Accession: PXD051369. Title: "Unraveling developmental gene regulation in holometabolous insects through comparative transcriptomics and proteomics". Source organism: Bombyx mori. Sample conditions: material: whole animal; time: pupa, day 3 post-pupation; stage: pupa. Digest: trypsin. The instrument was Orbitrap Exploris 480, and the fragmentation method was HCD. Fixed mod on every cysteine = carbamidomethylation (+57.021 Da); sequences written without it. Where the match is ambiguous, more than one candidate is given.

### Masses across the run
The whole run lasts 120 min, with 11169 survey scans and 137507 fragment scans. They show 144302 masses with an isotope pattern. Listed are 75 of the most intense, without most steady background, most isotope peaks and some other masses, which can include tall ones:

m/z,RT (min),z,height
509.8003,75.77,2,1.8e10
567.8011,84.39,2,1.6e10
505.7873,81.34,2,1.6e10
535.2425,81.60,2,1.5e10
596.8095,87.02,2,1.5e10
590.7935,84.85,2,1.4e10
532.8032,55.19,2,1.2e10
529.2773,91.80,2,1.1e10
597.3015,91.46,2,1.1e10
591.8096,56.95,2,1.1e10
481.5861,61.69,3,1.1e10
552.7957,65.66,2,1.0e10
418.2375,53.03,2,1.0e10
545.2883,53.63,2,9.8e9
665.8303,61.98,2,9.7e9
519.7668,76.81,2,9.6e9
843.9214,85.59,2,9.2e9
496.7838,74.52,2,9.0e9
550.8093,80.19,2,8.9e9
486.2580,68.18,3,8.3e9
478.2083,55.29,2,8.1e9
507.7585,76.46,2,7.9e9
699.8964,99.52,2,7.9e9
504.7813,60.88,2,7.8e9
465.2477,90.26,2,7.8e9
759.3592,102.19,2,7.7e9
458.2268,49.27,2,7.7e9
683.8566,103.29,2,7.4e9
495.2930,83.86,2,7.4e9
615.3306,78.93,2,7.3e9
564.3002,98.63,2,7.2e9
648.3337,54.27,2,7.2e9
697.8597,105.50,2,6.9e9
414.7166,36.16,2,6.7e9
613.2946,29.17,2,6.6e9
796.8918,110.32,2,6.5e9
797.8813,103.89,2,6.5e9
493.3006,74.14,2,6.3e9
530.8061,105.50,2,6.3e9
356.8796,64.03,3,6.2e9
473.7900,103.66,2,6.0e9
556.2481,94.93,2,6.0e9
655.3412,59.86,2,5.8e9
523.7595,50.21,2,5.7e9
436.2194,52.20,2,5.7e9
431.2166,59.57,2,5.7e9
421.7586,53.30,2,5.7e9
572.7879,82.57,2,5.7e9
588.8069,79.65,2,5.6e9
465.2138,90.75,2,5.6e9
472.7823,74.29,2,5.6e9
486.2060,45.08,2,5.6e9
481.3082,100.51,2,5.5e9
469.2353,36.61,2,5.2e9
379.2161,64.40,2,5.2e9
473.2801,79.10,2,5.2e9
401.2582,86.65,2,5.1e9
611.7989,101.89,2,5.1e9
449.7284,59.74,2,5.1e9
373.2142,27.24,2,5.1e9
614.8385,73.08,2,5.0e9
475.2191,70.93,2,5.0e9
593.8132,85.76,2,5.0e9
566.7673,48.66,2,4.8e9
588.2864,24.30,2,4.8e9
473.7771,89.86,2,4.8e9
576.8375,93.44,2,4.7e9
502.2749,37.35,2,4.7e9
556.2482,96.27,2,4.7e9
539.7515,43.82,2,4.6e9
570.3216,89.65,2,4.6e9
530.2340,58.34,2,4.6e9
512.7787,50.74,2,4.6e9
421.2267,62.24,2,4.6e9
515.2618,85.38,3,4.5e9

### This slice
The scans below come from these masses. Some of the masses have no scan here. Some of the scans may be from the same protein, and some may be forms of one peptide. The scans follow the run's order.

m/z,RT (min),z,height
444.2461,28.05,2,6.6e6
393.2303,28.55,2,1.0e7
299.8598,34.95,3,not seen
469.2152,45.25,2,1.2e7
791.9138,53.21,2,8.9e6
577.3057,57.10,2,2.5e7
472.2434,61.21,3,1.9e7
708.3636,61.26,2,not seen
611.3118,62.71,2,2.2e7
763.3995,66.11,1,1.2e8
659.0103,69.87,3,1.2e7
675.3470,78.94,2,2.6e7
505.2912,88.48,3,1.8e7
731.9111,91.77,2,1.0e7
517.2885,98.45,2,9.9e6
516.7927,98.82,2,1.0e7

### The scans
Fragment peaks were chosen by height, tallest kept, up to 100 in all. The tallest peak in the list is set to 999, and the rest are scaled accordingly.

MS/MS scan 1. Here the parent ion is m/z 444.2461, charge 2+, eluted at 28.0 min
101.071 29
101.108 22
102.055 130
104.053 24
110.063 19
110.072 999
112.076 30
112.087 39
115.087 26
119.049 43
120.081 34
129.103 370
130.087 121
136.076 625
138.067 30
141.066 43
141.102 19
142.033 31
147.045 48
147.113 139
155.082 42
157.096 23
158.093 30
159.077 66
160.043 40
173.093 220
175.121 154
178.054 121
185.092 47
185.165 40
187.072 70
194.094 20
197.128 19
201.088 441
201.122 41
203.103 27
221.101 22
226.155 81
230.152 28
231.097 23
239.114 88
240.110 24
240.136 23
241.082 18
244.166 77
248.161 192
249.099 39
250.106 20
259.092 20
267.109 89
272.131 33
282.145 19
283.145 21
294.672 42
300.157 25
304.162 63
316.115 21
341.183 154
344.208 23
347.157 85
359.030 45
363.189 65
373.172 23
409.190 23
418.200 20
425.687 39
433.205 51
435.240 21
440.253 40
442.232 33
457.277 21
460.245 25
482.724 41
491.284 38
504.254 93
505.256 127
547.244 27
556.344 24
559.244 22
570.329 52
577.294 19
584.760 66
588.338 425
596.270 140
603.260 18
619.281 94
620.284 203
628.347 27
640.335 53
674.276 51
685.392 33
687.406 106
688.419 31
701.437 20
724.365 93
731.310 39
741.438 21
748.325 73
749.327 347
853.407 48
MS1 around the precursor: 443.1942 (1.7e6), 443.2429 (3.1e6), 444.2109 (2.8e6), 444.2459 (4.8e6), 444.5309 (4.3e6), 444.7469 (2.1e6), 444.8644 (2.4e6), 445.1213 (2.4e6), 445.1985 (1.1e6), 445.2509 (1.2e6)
Fragment matches:
y1: 147.11
y2: 244.17
y5: 457.28
y6: 556.34
y7: 685.39
b2: 203.10
y1-H2O: 129.10
y1-NH3: 130.09
y2-H2O: 226.16
y5-NH3: 440.25
b2-H2O: 185.09
parent-H2O++: 435.24
imm(K): 101.11
imm(E): 102.06
Leading candidate: TTEVAAAPK
Reliability: 75%

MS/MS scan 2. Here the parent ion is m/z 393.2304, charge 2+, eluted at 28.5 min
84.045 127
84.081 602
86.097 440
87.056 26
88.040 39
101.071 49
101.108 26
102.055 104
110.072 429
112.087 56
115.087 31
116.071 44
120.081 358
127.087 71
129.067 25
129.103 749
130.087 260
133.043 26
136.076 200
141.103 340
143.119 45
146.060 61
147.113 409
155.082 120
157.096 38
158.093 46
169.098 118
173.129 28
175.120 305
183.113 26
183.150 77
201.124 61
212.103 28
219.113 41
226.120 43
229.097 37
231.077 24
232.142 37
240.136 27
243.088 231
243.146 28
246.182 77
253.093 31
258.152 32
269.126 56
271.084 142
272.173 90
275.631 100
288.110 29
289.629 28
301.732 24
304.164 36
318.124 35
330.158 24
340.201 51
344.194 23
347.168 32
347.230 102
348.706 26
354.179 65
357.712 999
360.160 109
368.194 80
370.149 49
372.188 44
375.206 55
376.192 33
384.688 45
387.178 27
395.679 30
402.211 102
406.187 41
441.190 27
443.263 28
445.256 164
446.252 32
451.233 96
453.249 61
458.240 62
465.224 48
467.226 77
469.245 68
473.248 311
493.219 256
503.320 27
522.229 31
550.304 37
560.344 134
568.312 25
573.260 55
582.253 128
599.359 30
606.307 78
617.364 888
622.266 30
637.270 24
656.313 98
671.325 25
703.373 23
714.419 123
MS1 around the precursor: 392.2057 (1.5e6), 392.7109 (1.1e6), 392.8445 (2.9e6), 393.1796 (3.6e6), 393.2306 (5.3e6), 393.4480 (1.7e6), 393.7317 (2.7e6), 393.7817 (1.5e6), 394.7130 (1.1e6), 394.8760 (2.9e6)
Fragment matches:
y1: 147.11
y2: 246.18
y3: 347.23
y5: 503.32
y6: 560.34
y7: 617.36
y8: 714.42
y8++: 357.71
b2: 169.10
b3: 226.12
y1-H2O: 129.10
y1-NH3: 130.09
y7-H2O: 599.36
y8-H2O++: 348.71
a2: 141.10
int. PGG: 212.10
int. PGGG: 269.13
int. PGGGV: 368.19
int. PGGGVT: 469.25
imm(K-NH3): 84.08
imm(K): 101.11
Leading candidate: APGGGVTVK
Reliability: 99%

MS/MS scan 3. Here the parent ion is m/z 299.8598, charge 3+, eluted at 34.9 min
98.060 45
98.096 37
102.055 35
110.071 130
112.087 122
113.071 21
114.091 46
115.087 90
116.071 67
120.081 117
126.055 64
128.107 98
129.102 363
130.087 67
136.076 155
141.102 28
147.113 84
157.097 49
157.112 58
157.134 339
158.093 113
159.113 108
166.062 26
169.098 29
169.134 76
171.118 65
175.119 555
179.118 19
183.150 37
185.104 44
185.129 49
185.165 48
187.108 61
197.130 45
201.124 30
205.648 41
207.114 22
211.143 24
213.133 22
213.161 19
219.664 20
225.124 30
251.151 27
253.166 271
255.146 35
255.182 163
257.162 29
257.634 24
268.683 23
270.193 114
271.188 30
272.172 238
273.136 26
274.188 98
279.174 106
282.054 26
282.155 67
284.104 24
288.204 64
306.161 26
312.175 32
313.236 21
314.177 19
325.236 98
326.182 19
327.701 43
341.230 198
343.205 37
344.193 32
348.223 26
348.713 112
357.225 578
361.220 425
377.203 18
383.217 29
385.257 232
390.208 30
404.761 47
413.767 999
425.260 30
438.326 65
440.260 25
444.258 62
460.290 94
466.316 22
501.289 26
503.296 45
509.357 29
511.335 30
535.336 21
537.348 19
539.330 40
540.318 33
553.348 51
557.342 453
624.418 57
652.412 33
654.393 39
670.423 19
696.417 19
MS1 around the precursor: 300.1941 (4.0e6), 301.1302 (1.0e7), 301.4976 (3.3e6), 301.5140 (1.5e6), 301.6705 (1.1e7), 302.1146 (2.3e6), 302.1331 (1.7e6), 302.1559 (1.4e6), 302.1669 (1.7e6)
Fragment matches:
y1: 175.12
y2: 274.19
y3: 361.22
y4: 460.29
y5: 557.34
y5++: 279.17
y6++: 357.23
y7++: 413.77
b2: 185.13
b3: 341.23
b3++: 171.12
b5: 537.35
y1-NH3: 158.09
y2-NH3: 257.16
y3-NH3: 344.19
y5-H2O: 539.33
y5-NH3: 540.32
y6-NH3: 696.42
y6-H2O++: 348.22
y6-NH3++: 348.71
y7-H2O++: 404.76
a2: 157.13
a3: 313.24
a5: 509.36
int. VS-CO: 159.11
int. VS-H2O: 169.10
int. PV-CO: 169.13
int. VS: 187.11
int. PV: 197.13
int. LR: 270.19
int. RPVS: 440.26
int. LRPV: 466.32
imm(R-NH3): 112.09
Leading candidate: ALRPVSVR
Reliability: 99%

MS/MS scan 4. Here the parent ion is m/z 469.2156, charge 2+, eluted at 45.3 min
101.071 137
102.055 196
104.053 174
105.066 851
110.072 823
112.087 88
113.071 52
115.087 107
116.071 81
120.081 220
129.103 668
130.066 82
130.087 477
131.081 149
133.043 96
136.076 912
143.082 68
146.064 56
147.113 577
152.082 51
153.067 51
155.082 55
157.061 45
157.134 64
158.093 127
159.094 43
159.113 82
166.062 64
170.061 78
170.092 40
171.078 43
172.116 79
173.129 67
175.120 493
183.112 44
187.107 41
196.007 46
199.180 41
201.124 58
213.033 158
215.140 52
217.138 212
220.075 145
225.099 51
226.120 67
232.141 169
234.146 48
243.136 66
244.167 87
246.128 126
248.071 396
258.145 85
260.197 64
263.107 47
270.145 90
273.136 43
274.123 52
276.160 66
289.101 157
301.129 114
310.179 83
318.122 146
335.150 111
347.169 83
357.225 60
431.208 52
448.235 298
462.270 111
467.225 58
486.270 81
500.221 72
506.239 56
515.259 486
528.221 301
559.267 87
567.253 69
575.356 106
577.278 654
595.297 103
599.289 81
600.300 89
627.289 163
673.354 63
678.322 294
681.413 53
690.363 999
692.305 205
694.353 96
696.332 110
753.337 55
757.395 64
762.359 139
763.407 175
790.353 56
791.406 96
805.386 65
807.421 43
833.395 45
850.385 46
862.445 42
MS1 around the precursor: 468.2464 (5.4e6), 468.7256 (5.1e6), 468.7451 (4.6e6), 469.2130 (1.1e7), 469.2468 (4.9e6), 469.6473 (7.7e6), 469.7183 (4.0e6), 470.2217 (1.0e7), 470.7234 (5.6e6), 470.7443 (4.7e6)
Fragment matches:
y1: 175.12
y2: 335.15
y3: 448.24
y4: 577.28
y5: 690.36
b2: 248.07
y1-NH3: 158.09
y2-NH3: 318.12
y3-NH3: 431.21
y4-H2O: 559.27
a2: 220.08
imm(E): 102.06
imm(R-NH3): 112.09
imm(C(cam)): 133.04
Leading candidate: SCLELCR
Reliability: 99%

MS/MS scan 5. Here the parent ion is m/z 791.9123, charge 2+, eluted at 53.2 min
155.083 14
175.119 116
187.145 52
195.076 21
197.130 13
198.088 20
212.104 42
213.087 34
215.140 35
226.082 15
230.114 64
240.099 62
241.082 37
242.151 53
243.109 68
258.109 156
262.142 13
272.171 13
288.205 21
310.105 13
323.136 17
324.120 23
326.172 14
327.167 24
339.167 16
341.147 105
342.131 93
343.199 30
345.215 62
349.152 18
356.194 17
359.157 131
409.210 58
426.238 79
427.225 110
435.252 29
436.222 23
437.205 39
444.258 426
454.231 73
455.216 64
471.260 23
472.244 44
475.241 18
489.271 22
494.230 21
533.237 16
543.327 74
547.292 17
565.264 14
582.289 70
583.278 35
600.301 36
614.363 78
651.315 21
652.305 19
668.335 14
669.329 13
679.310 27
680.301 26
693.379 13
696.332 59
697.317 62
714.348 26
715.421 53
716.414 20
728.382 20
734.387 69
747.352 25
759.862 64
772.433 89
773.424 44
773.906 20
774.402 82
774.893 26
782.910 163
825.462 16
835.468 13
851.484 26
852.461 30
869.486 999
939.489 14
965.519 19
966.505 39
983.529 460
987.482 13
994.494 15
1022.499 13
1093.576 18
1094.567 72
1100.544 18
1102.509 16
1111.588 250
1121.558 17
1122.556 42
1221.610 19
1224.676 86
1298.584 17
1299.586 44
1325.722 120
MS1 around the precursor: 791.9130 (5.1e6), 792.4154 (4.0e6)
Fragment matches:
y1: 175.12
y4: 444.26
y5: 543.33
y6: 614.36
y8: 772.43
y9: 869.49
y9++: 435.25
y10: 983.53
y11: 1111.59
y12: 1224.68
y13: 1325.72
b2: 258.11
b3: 359.16
b4: 472.24
b5: 600.30
b6: 714.35
y9-H2O: 851.48
y9-NH3: 852.46
y10-H2O: 965.52
y10-NH3: 966.51
y11-H2O: 1093.58
y11-NH3: 1094.57
y11-H2O++: 547.29
b2-H2O: 240.10
b2-NH3: 241.08
b3-H2O: 341.15
b3-NH3: 342.13
b4-H2O: 454.23
b4-NH3: 455.22
b5-H2O: 582.29
b5-NH3: 583.28
b6-H2O: 696.33
b6-NH3: 697.32
b10-H2O: 1022.50
b11-H2O: 1121.56
b11-NH3: 1122.56
a2: 230.11
parent-H2O++: 782.91
int. PG: 155.08
int. TL-CO: 187.15
int. VP: 197.13
int. NP: 212.10
int. TL: 215.14
int. LQ: 242.15
int. QN: 243.11
int. PGTA: 327.17
int. TLQ: 343.20
int. LQN: 356.19
int. PGTAV: 426.24
Leading candidate: QETLQNPGTAVPTAR
Reliability: 99%

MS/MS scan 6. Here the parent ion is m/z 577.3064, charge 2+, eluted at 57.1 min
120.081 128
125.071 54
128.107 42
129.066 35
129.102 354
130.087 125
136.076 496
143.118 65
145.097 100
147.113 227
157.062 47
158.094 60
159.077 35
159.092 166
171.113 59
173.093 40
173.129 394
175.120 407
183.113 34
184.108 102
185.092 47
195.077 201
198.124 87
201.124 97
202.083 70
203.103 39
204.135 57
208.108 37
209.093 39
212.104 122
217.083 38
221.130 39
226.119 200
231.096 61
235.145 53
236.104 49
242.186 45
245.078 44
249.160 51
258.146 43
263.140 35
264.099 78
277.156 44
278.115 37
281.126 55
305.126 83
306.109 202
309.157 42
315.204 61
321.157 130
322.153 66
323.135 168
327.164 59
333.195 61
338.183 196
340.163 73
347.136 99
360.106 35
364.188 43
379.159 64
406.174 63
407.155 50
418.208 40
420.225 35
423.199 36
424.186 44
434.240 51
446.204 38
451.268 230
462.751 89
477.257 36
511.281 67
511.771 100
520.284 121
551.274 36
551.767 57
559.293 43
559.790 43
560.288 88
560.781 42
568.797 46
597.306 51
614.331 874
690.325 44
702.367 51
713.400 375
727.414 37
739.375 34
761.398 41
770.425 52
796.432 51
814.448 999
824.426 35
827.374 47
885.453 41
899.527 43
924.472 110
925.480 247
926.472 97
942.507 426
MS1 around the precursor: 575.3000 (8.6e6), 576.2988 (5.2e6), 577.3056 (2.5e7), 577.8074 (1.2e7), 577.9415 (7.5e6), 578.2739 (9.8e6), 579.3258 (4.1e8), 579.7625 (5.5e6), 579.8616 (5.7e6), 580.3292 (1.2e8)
Fragment matches:
y1: 175.12
y2: 338.18
y3: 451.27
y4: 614.33
y5: 713.40
y6: 814.45
y7: 942.51
y8++: 520.28
b2: 212.10
b3: 340.16
y1-NH3: 158.09
y2-NH3: 321.16
y3-NH3: 434.24
y4-NH3: 597.31
y6-H2O: 796.43
y7-NH3: 925.48
y7-H2O++: 462.75
y8-H2O++: 511.28
y8-NH3++: 511.77
b2-NH3: 195.08
b3-H2O: 322.15
b3-NH3: 323.14
b4-H2O: 423.20
b4-NH3: 424.19
a2: 184.11
parent-NH3++: 568.80
int. TV-CO: 173.13
int. TV-H2O: 183.11
int. PQ-CO: 198.12
int. TV: 201.12
int. PQ: 226.12
int. VY-CO: 235.15
int. YL-CO: 249.16
int. VY: 263.14
int. YL: 277.16
int. PQT-H2O: 309.16
int. PQT: 327.16
int. TVY: 364.19
imm(Y): 136.08
Leading candidate: NPQTVYLYR
Reliability: 99%

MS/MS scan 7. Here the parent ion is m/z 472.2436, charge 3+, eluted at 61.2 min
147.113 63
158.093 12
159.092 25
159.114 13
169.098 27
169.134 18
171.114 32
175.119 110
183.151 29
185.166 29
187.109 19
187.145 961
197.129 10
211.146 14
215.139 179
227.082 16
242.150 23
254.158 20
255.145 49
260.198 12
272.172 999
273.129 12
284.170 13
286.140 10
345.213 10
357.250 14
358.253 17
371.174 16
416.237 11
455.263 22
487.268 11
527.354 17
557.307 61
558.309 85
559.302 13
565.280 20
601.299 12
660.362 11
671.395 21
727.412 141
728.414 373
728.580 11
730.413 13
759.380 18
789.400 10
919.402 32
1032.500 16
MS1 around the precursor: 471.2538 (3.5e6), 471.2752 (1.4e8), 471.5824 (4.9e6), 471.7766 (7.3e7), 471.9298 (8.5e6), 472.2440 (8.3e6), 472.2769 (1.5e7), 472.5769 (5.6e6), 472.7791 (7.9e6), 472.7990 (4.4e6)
Fragment matches:
y1: 147.11
y2: 284.17
y6: 759.38
y7: 919.40
y8: 1032.50
y9++: 565.28
b2: 215.14
b2-H2O: 197.13
a2: 187.15
int. PLC: 371.17
Leading candidate: TLAPLCAQEFHK
Reliability: 99%

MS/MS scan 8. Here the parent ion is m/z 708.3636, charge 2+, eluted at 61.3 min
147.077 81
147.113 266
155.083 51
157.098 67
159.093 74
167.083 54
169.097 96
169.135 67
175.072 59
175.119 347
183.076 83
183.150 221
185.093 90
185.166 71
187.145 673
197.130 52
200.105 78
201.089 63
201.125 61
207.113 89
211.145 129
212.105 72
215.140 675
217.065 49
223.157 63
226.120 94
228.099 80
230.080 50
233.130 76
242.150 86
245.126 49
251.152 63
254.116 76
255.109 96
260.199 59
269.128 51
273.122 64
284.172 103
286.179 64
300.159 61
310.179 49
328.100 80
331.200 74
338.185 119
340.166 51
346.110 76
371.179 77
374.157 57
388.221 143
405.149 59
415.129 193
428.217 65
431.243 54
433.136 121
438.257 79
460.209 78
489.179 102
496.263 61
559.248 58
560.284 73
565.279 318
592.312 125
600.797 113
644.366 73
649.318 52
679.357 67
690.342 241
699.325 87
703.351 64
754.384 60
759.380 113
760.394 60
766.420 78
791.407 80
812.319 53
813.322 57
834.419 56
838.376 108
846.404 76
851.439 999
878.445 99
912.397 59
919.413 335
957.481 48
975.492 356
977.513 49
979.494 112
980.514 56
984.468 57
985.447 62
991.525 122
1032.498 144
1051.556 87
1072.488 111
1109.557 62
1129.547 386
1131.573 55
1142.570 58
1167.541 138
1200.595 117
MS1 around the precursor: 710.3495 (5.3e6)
Fragment matches:
y1: 147.11
y2: 284.17
y3: 431.24
y4: 560.28
y6: 759.38
y7: 919.41
y7++: 460.21
y8: 1032.50
y9: 1129.55
y9++: 565.28
y10: 1200.60
y10++: 600.80
b2: 215.14
b3: 286.18
b2-H2O: 197.13
a2: 187.15
int. CAQE: 489.18
Leading candidate: TLAPLCAQEFHK at M+1
Reliability: 99%

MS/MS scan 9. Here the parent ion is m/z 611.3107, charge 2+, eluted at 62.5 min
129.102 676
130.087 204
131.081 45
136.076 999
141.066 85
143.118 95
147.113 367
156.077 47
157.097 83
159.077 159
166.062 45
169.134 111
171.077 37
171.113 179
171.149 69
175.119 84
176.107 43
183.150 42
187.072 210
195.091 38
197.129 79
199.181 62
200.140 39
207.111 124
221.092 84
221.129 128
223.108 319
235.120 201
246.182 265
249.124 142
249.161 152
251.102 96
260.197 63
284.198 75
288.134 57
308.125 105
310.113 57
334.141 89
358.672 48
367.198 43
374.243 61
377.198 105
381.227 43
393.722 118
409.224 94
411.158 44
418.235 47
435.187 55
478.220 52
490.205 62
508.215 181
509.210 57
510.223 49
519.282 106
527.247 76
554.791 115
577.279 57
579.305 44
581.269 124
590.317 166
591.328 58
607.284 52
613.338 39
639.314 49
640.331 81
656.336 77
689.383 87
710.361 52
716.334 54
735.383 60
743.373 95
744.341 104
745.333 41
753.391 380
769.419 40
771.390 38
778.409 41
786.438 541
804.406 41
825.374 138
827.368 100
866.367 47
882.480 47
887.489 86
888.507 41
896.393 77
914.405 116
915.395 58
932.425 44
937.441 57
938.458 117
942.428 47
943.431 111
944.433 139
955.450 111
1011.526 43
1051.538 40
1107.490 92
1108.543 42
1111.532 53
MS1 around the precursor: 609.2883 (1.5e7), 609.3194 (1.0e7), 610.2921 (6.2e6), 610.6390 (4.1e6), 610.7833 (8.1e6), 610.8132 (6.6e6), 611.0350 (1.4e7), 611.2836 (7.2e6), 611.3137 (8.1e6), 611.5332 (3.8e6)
Fragment matches:
y1: 147.11
y2: 260.20
y3: 374.24
y5: 590.32
y6: 689.38
y7: 786.44
y7++: 393.72
y8: 887.49
b2: 187.07
b3: 334.14
b4: 435.19
y1-H2O: 129.10
y1-NH3: 130.09
y7-NH3: 769.42
a2: 159.08
int. PVTDN: 527.25
int. PVTDNI: 640.33
Leading candidate: GEFTPVTDNIK at M+1
Reliability: 99%

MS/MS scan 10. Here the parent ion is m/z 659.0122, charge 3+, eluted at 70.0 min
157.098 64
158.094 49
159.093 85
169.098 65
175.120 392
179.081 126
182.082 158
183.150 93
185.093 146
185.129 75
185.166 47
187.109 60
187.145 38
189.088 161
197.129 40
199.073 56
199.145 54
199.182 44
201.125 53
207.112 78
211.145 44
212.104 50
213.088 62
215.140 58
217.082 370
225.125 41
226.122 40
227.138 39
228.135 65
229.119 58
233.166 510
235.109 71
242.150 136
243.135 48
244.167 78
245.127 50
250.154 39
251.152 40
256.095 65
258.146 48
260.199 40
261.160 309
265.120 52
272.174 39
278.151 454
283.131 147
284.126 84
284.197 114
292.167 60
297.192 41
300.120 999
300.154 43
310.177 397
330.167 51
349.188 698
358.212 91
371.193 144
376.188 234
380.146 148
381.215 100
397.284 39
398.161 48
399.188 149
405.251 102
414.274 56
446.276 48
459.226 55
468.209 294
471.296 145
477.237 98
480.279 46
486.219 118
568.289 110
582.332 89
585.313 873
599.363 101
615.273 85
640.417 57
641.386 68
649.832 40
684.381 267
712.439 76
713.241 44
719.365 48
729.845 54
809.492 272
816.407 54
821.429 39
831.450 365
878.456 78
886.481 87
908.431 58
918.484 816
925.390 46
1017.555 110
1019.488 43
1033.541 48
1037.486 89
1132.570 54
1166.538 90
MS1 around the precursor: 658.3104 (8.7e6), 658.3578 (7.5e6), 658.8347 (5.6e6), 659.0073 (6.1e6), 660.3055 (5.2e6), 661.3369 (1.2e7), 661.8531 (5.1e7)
Fragment matches:
y2: 260.20
y4: 414.27
y5: 471.30
y6: 599.36
y7: 712.44
y8: 809.49
y8++: 405.25
b2: 242.15
b7: 821.43
b9: 1037.49
b10: 1166.54
y6-NH3: 582.33
b2-NH3: 225.13
b9-H2O: 1019.49
Leading candidate: IQVLHDDSEEPLQGPGIK
Reliability: 90%

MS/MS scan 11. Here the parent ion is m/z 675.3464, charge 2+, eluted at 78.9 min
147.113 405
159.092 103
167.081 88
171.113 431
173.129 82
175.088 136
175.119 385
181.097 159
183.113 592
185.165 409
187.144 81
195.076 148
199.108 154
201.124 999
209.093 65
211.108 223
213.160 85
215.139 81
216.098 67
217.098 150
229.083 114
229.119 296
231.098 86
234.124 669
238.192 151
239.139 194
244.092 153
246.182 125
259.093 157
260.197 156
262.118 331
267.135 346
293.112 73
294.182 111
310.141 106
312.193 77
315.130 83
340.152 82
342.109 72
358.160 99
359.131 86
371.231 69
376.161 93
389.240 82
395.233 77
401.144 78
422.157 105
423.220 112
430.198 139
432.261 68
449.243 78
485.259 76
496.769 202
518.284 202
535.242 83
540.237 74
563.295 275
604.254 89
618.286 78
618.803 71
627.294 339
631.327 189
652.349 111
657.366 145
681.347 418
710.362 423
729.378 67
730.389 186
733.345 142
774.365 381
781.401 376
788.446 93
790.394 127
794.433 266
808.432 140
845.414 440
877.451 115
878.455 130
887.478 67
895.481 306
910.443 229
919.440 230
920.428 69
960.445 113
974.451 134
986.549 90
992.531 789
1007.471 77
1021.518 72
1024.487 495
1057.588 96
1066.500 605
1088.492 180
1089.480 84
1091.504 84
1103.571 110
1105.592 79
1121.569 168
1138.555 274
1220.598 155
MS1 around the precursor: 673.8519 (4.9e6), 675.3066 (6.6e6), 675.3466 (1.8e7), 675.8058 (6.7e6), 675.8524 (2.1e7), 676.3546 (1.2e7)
Fragment matches:
y1: 147.11
y2: 260.20
y3: 389.24
y4: 518.28
y5: 681.35
y6: 794.43
y7: 895.48
y8: 992.53
y8++: 496.77
y9: 1121.57
b2: 229.12
b3: 358.16
y3-H2O: 371.23
y7-NH3: 878.46
y9-H2O: 1103.57
b2-H2O: 211.11
b3-H2O: 340.15
a2: 201.12
int. PTL-H2O: 294.18
int. PTL: 312.19
int. YEE: 422.16
int. LYEE: 535.24
int. PTLYEE: 733.35
Leading candidate: EVEPTLYEELK
Reliability: 99%
Likely interfering peptide: NFNEAFGFM(+15.99)TR (2+), giving y1 175.12, b2 262.12, b3 376.16, y5 627.29, y6 774.37, y9 1088.49

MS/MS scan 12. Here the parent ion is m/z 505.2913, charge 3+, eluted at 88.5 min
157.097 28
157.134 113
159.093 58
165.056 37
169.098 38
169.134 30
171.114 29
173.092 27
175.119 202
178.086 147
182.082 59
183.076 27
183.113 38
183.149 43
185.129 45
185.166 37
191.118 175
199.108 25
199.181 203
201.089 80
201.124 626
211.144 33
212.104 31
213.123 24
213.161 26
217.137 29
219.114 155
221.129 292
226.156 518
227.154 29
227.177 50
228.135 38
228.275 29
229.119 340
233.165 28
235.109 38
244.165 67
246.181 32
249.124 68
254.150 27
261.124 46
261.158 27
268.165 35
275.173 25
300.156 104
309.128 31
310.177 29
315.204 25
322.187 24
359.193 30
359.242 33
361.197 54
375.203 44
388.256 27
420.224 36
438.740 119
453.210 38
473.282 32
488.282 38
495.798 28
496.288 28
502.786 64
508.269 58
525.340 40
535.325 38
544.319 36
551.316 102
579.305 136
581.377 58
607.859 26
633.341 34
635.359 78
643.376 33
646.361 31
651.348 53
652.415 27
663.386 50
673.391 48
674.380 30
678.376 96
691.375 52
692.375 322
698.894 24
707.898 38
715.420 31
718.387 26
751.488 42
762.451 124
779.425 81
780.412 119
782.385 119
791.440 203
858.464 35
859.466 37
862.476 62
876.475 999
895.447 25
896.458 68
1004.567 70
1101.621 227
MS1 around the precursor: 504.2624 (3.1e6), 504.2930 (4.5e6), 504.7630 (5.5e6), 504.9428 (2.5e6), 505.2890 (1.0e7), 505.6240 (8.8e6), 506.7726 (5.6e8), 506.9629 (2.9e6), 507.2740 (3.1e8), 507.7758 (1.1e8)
Fragment matches:
y1: 175.12
y2: 361.20
y3: 508.27
y4: 579.31
y5: 678.38
y6: 779.43
y7: 876.48
y7++: 438.74
y8: 1004.57
y8++: 502.79
y9: 1101.62
y9++: 551.32
y10++: 607.86
y11++: 643.38
y12++: 707.90
b2: 229.12
b3: 300.16
y7-H2O: 858.46
y12-H2O++: 698.89
a2: 201.12
int. AL-CO: 157.13
int. VA: 171.11
int. EA-CO: 173.09
int. EA-H2O: 183.08
int. LP-CO: 183.15
int. AL: 185.13
int. AF-CO: 191.12
int. PT: 199.11
int. EA: 201.09
int. LP: 211.14
int. AF: 219.11
int. PK: 226.16
imm(W): 159.09
y7-H2O M+1: 859.47
Leading candidate: VEALPKPTVAFWR
Reliability: 99%

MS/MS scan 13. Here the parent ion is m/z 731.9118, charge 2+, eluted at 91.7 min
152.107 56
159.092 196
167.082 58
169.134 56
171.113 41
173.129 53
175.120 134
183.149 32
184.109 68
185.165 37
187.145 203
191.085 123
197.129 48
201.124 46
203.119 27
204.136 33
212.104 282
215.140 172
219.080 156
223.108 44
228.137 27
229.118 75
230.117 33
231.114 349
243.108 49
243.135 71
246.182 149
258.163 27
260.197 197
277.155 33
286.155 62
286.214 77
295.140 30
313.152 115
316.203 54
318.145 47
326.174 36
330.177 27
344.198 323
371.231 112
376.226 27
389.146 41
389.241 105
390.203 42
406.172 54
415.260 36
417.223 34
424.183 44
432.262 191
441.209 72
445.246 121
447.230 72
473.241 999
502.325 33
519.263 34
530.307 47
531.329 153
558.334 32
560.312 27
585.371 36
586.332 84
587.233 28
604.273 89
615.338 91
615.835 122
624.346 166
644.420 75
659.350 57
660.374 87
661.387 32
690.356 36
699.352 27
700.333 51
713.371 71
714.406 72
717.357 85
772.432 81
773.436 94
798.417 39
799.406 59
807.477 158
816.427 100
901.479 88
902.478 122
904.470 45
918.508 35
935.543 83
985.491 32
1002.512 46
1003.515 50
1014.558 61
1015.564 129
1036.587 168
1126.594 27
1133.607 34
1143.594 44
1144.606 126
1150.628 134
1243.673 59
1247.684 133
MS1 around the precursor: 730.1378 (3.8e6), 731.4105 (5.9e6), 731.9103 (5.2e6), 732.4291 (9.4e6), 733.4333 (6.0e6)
Fragment matches:
y2: 246.18
y3: 432.26
y4: 531.33
y5: 644.42
y6: 807.48
y7: 935.54
y8: 1036.59
y9: 1150.63
y10: 1247.68
y10++: 624.35
b2: 215.14
y7-NH3: 918.51
y9-NH3: 1133.61
y10-H2O++: 615.34
y10-NH3++: 615.84
b2-H2O: 197.13
a2: 187.15
int. TPN-H2O: 295.14
int. TPN: 313.15
int. YIV: 376.23
int. PNTQ: 441.21
int. PNTQY: 604.27
int. PNTQYI: 717.36
imm(W): 159.09
Leading candidate: LTPNTQYIVWVK at M+1
Reliability: 99%

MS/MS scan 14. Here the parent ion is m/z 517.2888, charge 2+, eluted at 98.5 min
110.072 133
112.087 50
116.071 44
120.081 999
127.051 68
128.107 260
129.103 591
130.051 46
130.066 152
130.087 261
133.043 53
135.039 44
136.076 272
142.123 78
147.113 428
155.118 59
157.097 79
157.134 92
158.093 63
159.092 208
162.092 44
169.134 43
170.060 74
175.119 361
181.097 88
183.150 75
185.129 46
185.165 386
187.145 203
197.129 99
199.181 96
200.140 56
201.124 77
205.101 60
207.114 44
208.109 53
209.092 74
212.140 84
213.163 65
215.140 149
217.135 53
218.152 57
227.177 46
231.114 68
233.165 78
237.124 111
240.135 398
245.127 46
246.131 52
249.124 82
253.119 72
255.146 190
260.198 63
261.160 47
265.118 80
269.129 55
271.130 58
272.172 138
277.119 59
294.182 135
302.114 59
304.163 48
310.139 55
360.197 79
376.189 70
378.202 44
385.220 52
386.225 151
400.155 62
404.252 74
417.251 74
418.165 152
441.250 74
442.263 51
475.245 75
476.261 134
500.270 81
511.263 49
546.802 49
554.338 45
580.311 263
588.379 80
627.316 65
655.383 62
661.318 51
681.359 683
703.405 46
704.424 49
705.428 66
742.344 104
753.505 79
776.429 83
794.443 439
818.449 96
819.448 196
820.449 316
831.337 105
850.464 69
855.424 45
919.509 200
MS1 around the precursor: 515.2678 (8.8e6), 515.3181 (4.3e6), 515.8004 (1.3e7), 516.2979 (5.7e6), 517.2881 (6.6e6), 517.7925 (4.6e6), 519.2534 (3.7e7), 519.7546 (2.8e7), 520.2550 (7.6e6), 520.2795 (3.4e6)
Fragment matches:
y1: 147.11
y2: 294.18
y3: 441.25
y4: 554.34
y5: 655.38
y6: 818.45
b2: 215.14
b3: 378.20
y1-H2O: 129.10
y1-NH3: 130.09
b2-H2O: 197.13
b3-H2O: 360.20
a2: 187.15
imm(F): 120.08
imm(Y): 136.08
y6 M+1: 819.45
Leading candidate: ITYTLFFK at M+1
Reliability: 90%

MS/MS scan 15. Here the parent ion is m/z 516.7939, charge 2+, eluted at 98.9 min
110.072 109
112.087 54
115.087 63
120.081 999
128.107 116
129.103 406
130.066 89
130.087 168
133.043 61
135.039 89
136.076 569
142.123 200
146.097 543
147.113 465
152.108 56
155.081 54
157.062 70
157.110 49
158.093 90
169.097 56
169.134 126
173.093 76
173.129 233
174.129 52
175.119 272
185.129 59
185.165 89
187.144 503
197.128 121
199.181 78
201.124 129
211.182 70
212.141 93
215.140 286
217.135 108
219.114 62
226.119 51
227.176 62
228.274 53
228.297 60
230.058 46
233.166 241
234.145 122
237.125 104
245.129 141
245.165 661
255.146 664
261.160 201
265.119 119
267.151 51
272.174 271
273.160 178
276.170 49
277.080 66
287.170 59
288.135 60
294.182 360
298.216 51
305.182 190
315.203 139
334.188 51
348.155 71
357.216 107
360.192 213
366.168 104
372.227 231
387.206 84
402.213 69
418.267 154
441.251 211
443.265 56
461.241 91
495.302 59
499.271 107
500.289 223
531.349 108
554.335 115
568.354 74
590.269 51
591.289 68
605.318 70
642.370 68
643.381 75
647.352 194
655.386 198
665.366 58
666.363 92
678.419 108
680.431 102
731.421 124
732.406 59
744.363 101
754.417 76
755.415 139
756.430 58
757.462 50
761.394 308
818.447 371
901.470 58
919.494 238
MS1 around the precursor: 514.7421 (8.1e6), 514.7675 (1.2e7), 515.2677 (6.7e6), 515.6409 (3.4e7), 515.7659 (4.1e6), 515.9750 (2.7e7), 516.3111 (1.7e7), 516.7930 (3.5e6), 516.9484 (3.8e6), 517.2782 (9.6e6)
Fragment matches:
y1: 147.11
y2: 294.18
y3: 441.25
y4: 554.34
y5: 655.39
y6: 818.45
y7: 919.49
b2: 215.14
y1-H2O: 129.10
y1-NH3: 130.09
y2-H2O: 276.17
b2-H2O: 197.13
b3-H2O: 360.19
b4-H2O: 461.24
a2: 187.14
int. TYT-H2O: 348.16
int. TYT: 366.17
imm(F): 120.08
imm(Y): 136.08
Leading candidate: ITYTLFFK
Reliability: 99%

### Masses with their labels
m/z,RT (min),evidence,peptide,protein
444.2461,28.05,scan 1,TTEVAAAPK (uncertain),"Ig-like and fibronectin type-III domain-containing protein C25G4.10 (A0A8R2M9A3), if the peptide is right"
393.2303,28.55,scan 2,APGGGVTVK,Ig-like and fibronectin type-III domain-containing protein C25G4.10 (A0A8R2M9A3)
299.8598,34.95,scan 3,ALRPVSVR,Ig-like and fibronectin type-III domain-containing protein C25G4.10 (A0A8R2M9A3)
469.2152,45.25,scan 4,SCLELCR,Ig-like and fibronectin type-III domain-containing protein C25G4.10 (A0A8R2M9A3)
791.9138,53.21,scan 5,QETLQNPGTAVPTAR,Ig-like and fibronectin type-III domain-containing protein C25G4.10 (A0A8R2M9A3)
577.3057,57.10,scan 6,NPQTVYLYR,Ig-like and fibronectin type-III domain-containing protein C25G4.10 (A0A8R2M9A3)
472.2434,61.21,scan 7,TLAPLCAQEFHK,Ig-like and fibronectin type-III domain-containing protein C25G4.10 (A0A8R2M9A3)
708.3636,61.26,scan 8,TLAPLCAQEFHK at M+1,Ig-like and fibronectin type-III domain-containing protein C25G4.10 (A0A8R2M9A3)
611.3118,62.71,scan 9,GEFTPVTDNIK at M+1,Ig-like and fibronectin type-III domain-containing protein C25G4.10 (A0A8R2M9A3)
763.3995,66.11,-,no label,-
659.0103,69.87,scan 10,IQVLHDDSEEPLQGPGIK,Ig-like and fibronectin type-III domain-containing protein C25G4.10 (A0A8R2M9A3)
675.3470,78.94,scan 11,EVEPTLYEELK,Ig-like and fibronectin type-III domain-containing protein C25G4.10 (A0A8R2M9A3)
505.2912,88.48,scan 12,VEALPKPTVAFWR,Ig-like and fibronectin type-III domain-containing protein C25G4.10 (A0A8R2M9A3)
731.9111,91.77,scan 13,LTPNTQYIVWVK at M+1,Ig-like and fibronectin type-III domain-containing protein C25G4.10 (A0A8R2M9A3)
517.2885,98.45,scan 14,ITYTLFFK at M+1,Ig-like and fibronectin type-III domain-containing protein C25G4.10 (A0A8R2M9A3)
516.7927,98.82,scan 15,ITYTLFFK,Ig-like and fibronectin type-III domain-containing protein C25G4.10 (A0A8R2M9A3)

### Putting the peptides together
- Scans 2, 3, 4, 5, 6, 7, 8, 9, 10, 11, 12, 13, 14 and 15: 12 peptides of Ig-like and fibronectin type-III domain-containing protein C25G4.10 (A0A8R2M9A3). These scans cover residues 51-59, 102-119, 260-270, 663-674, 875-882, 906-917, 1051-1063, 1119-1126, 1197-1203, 1258-1266 and 1420-1445 of its 1458 residues. Scan 1 may belong here too.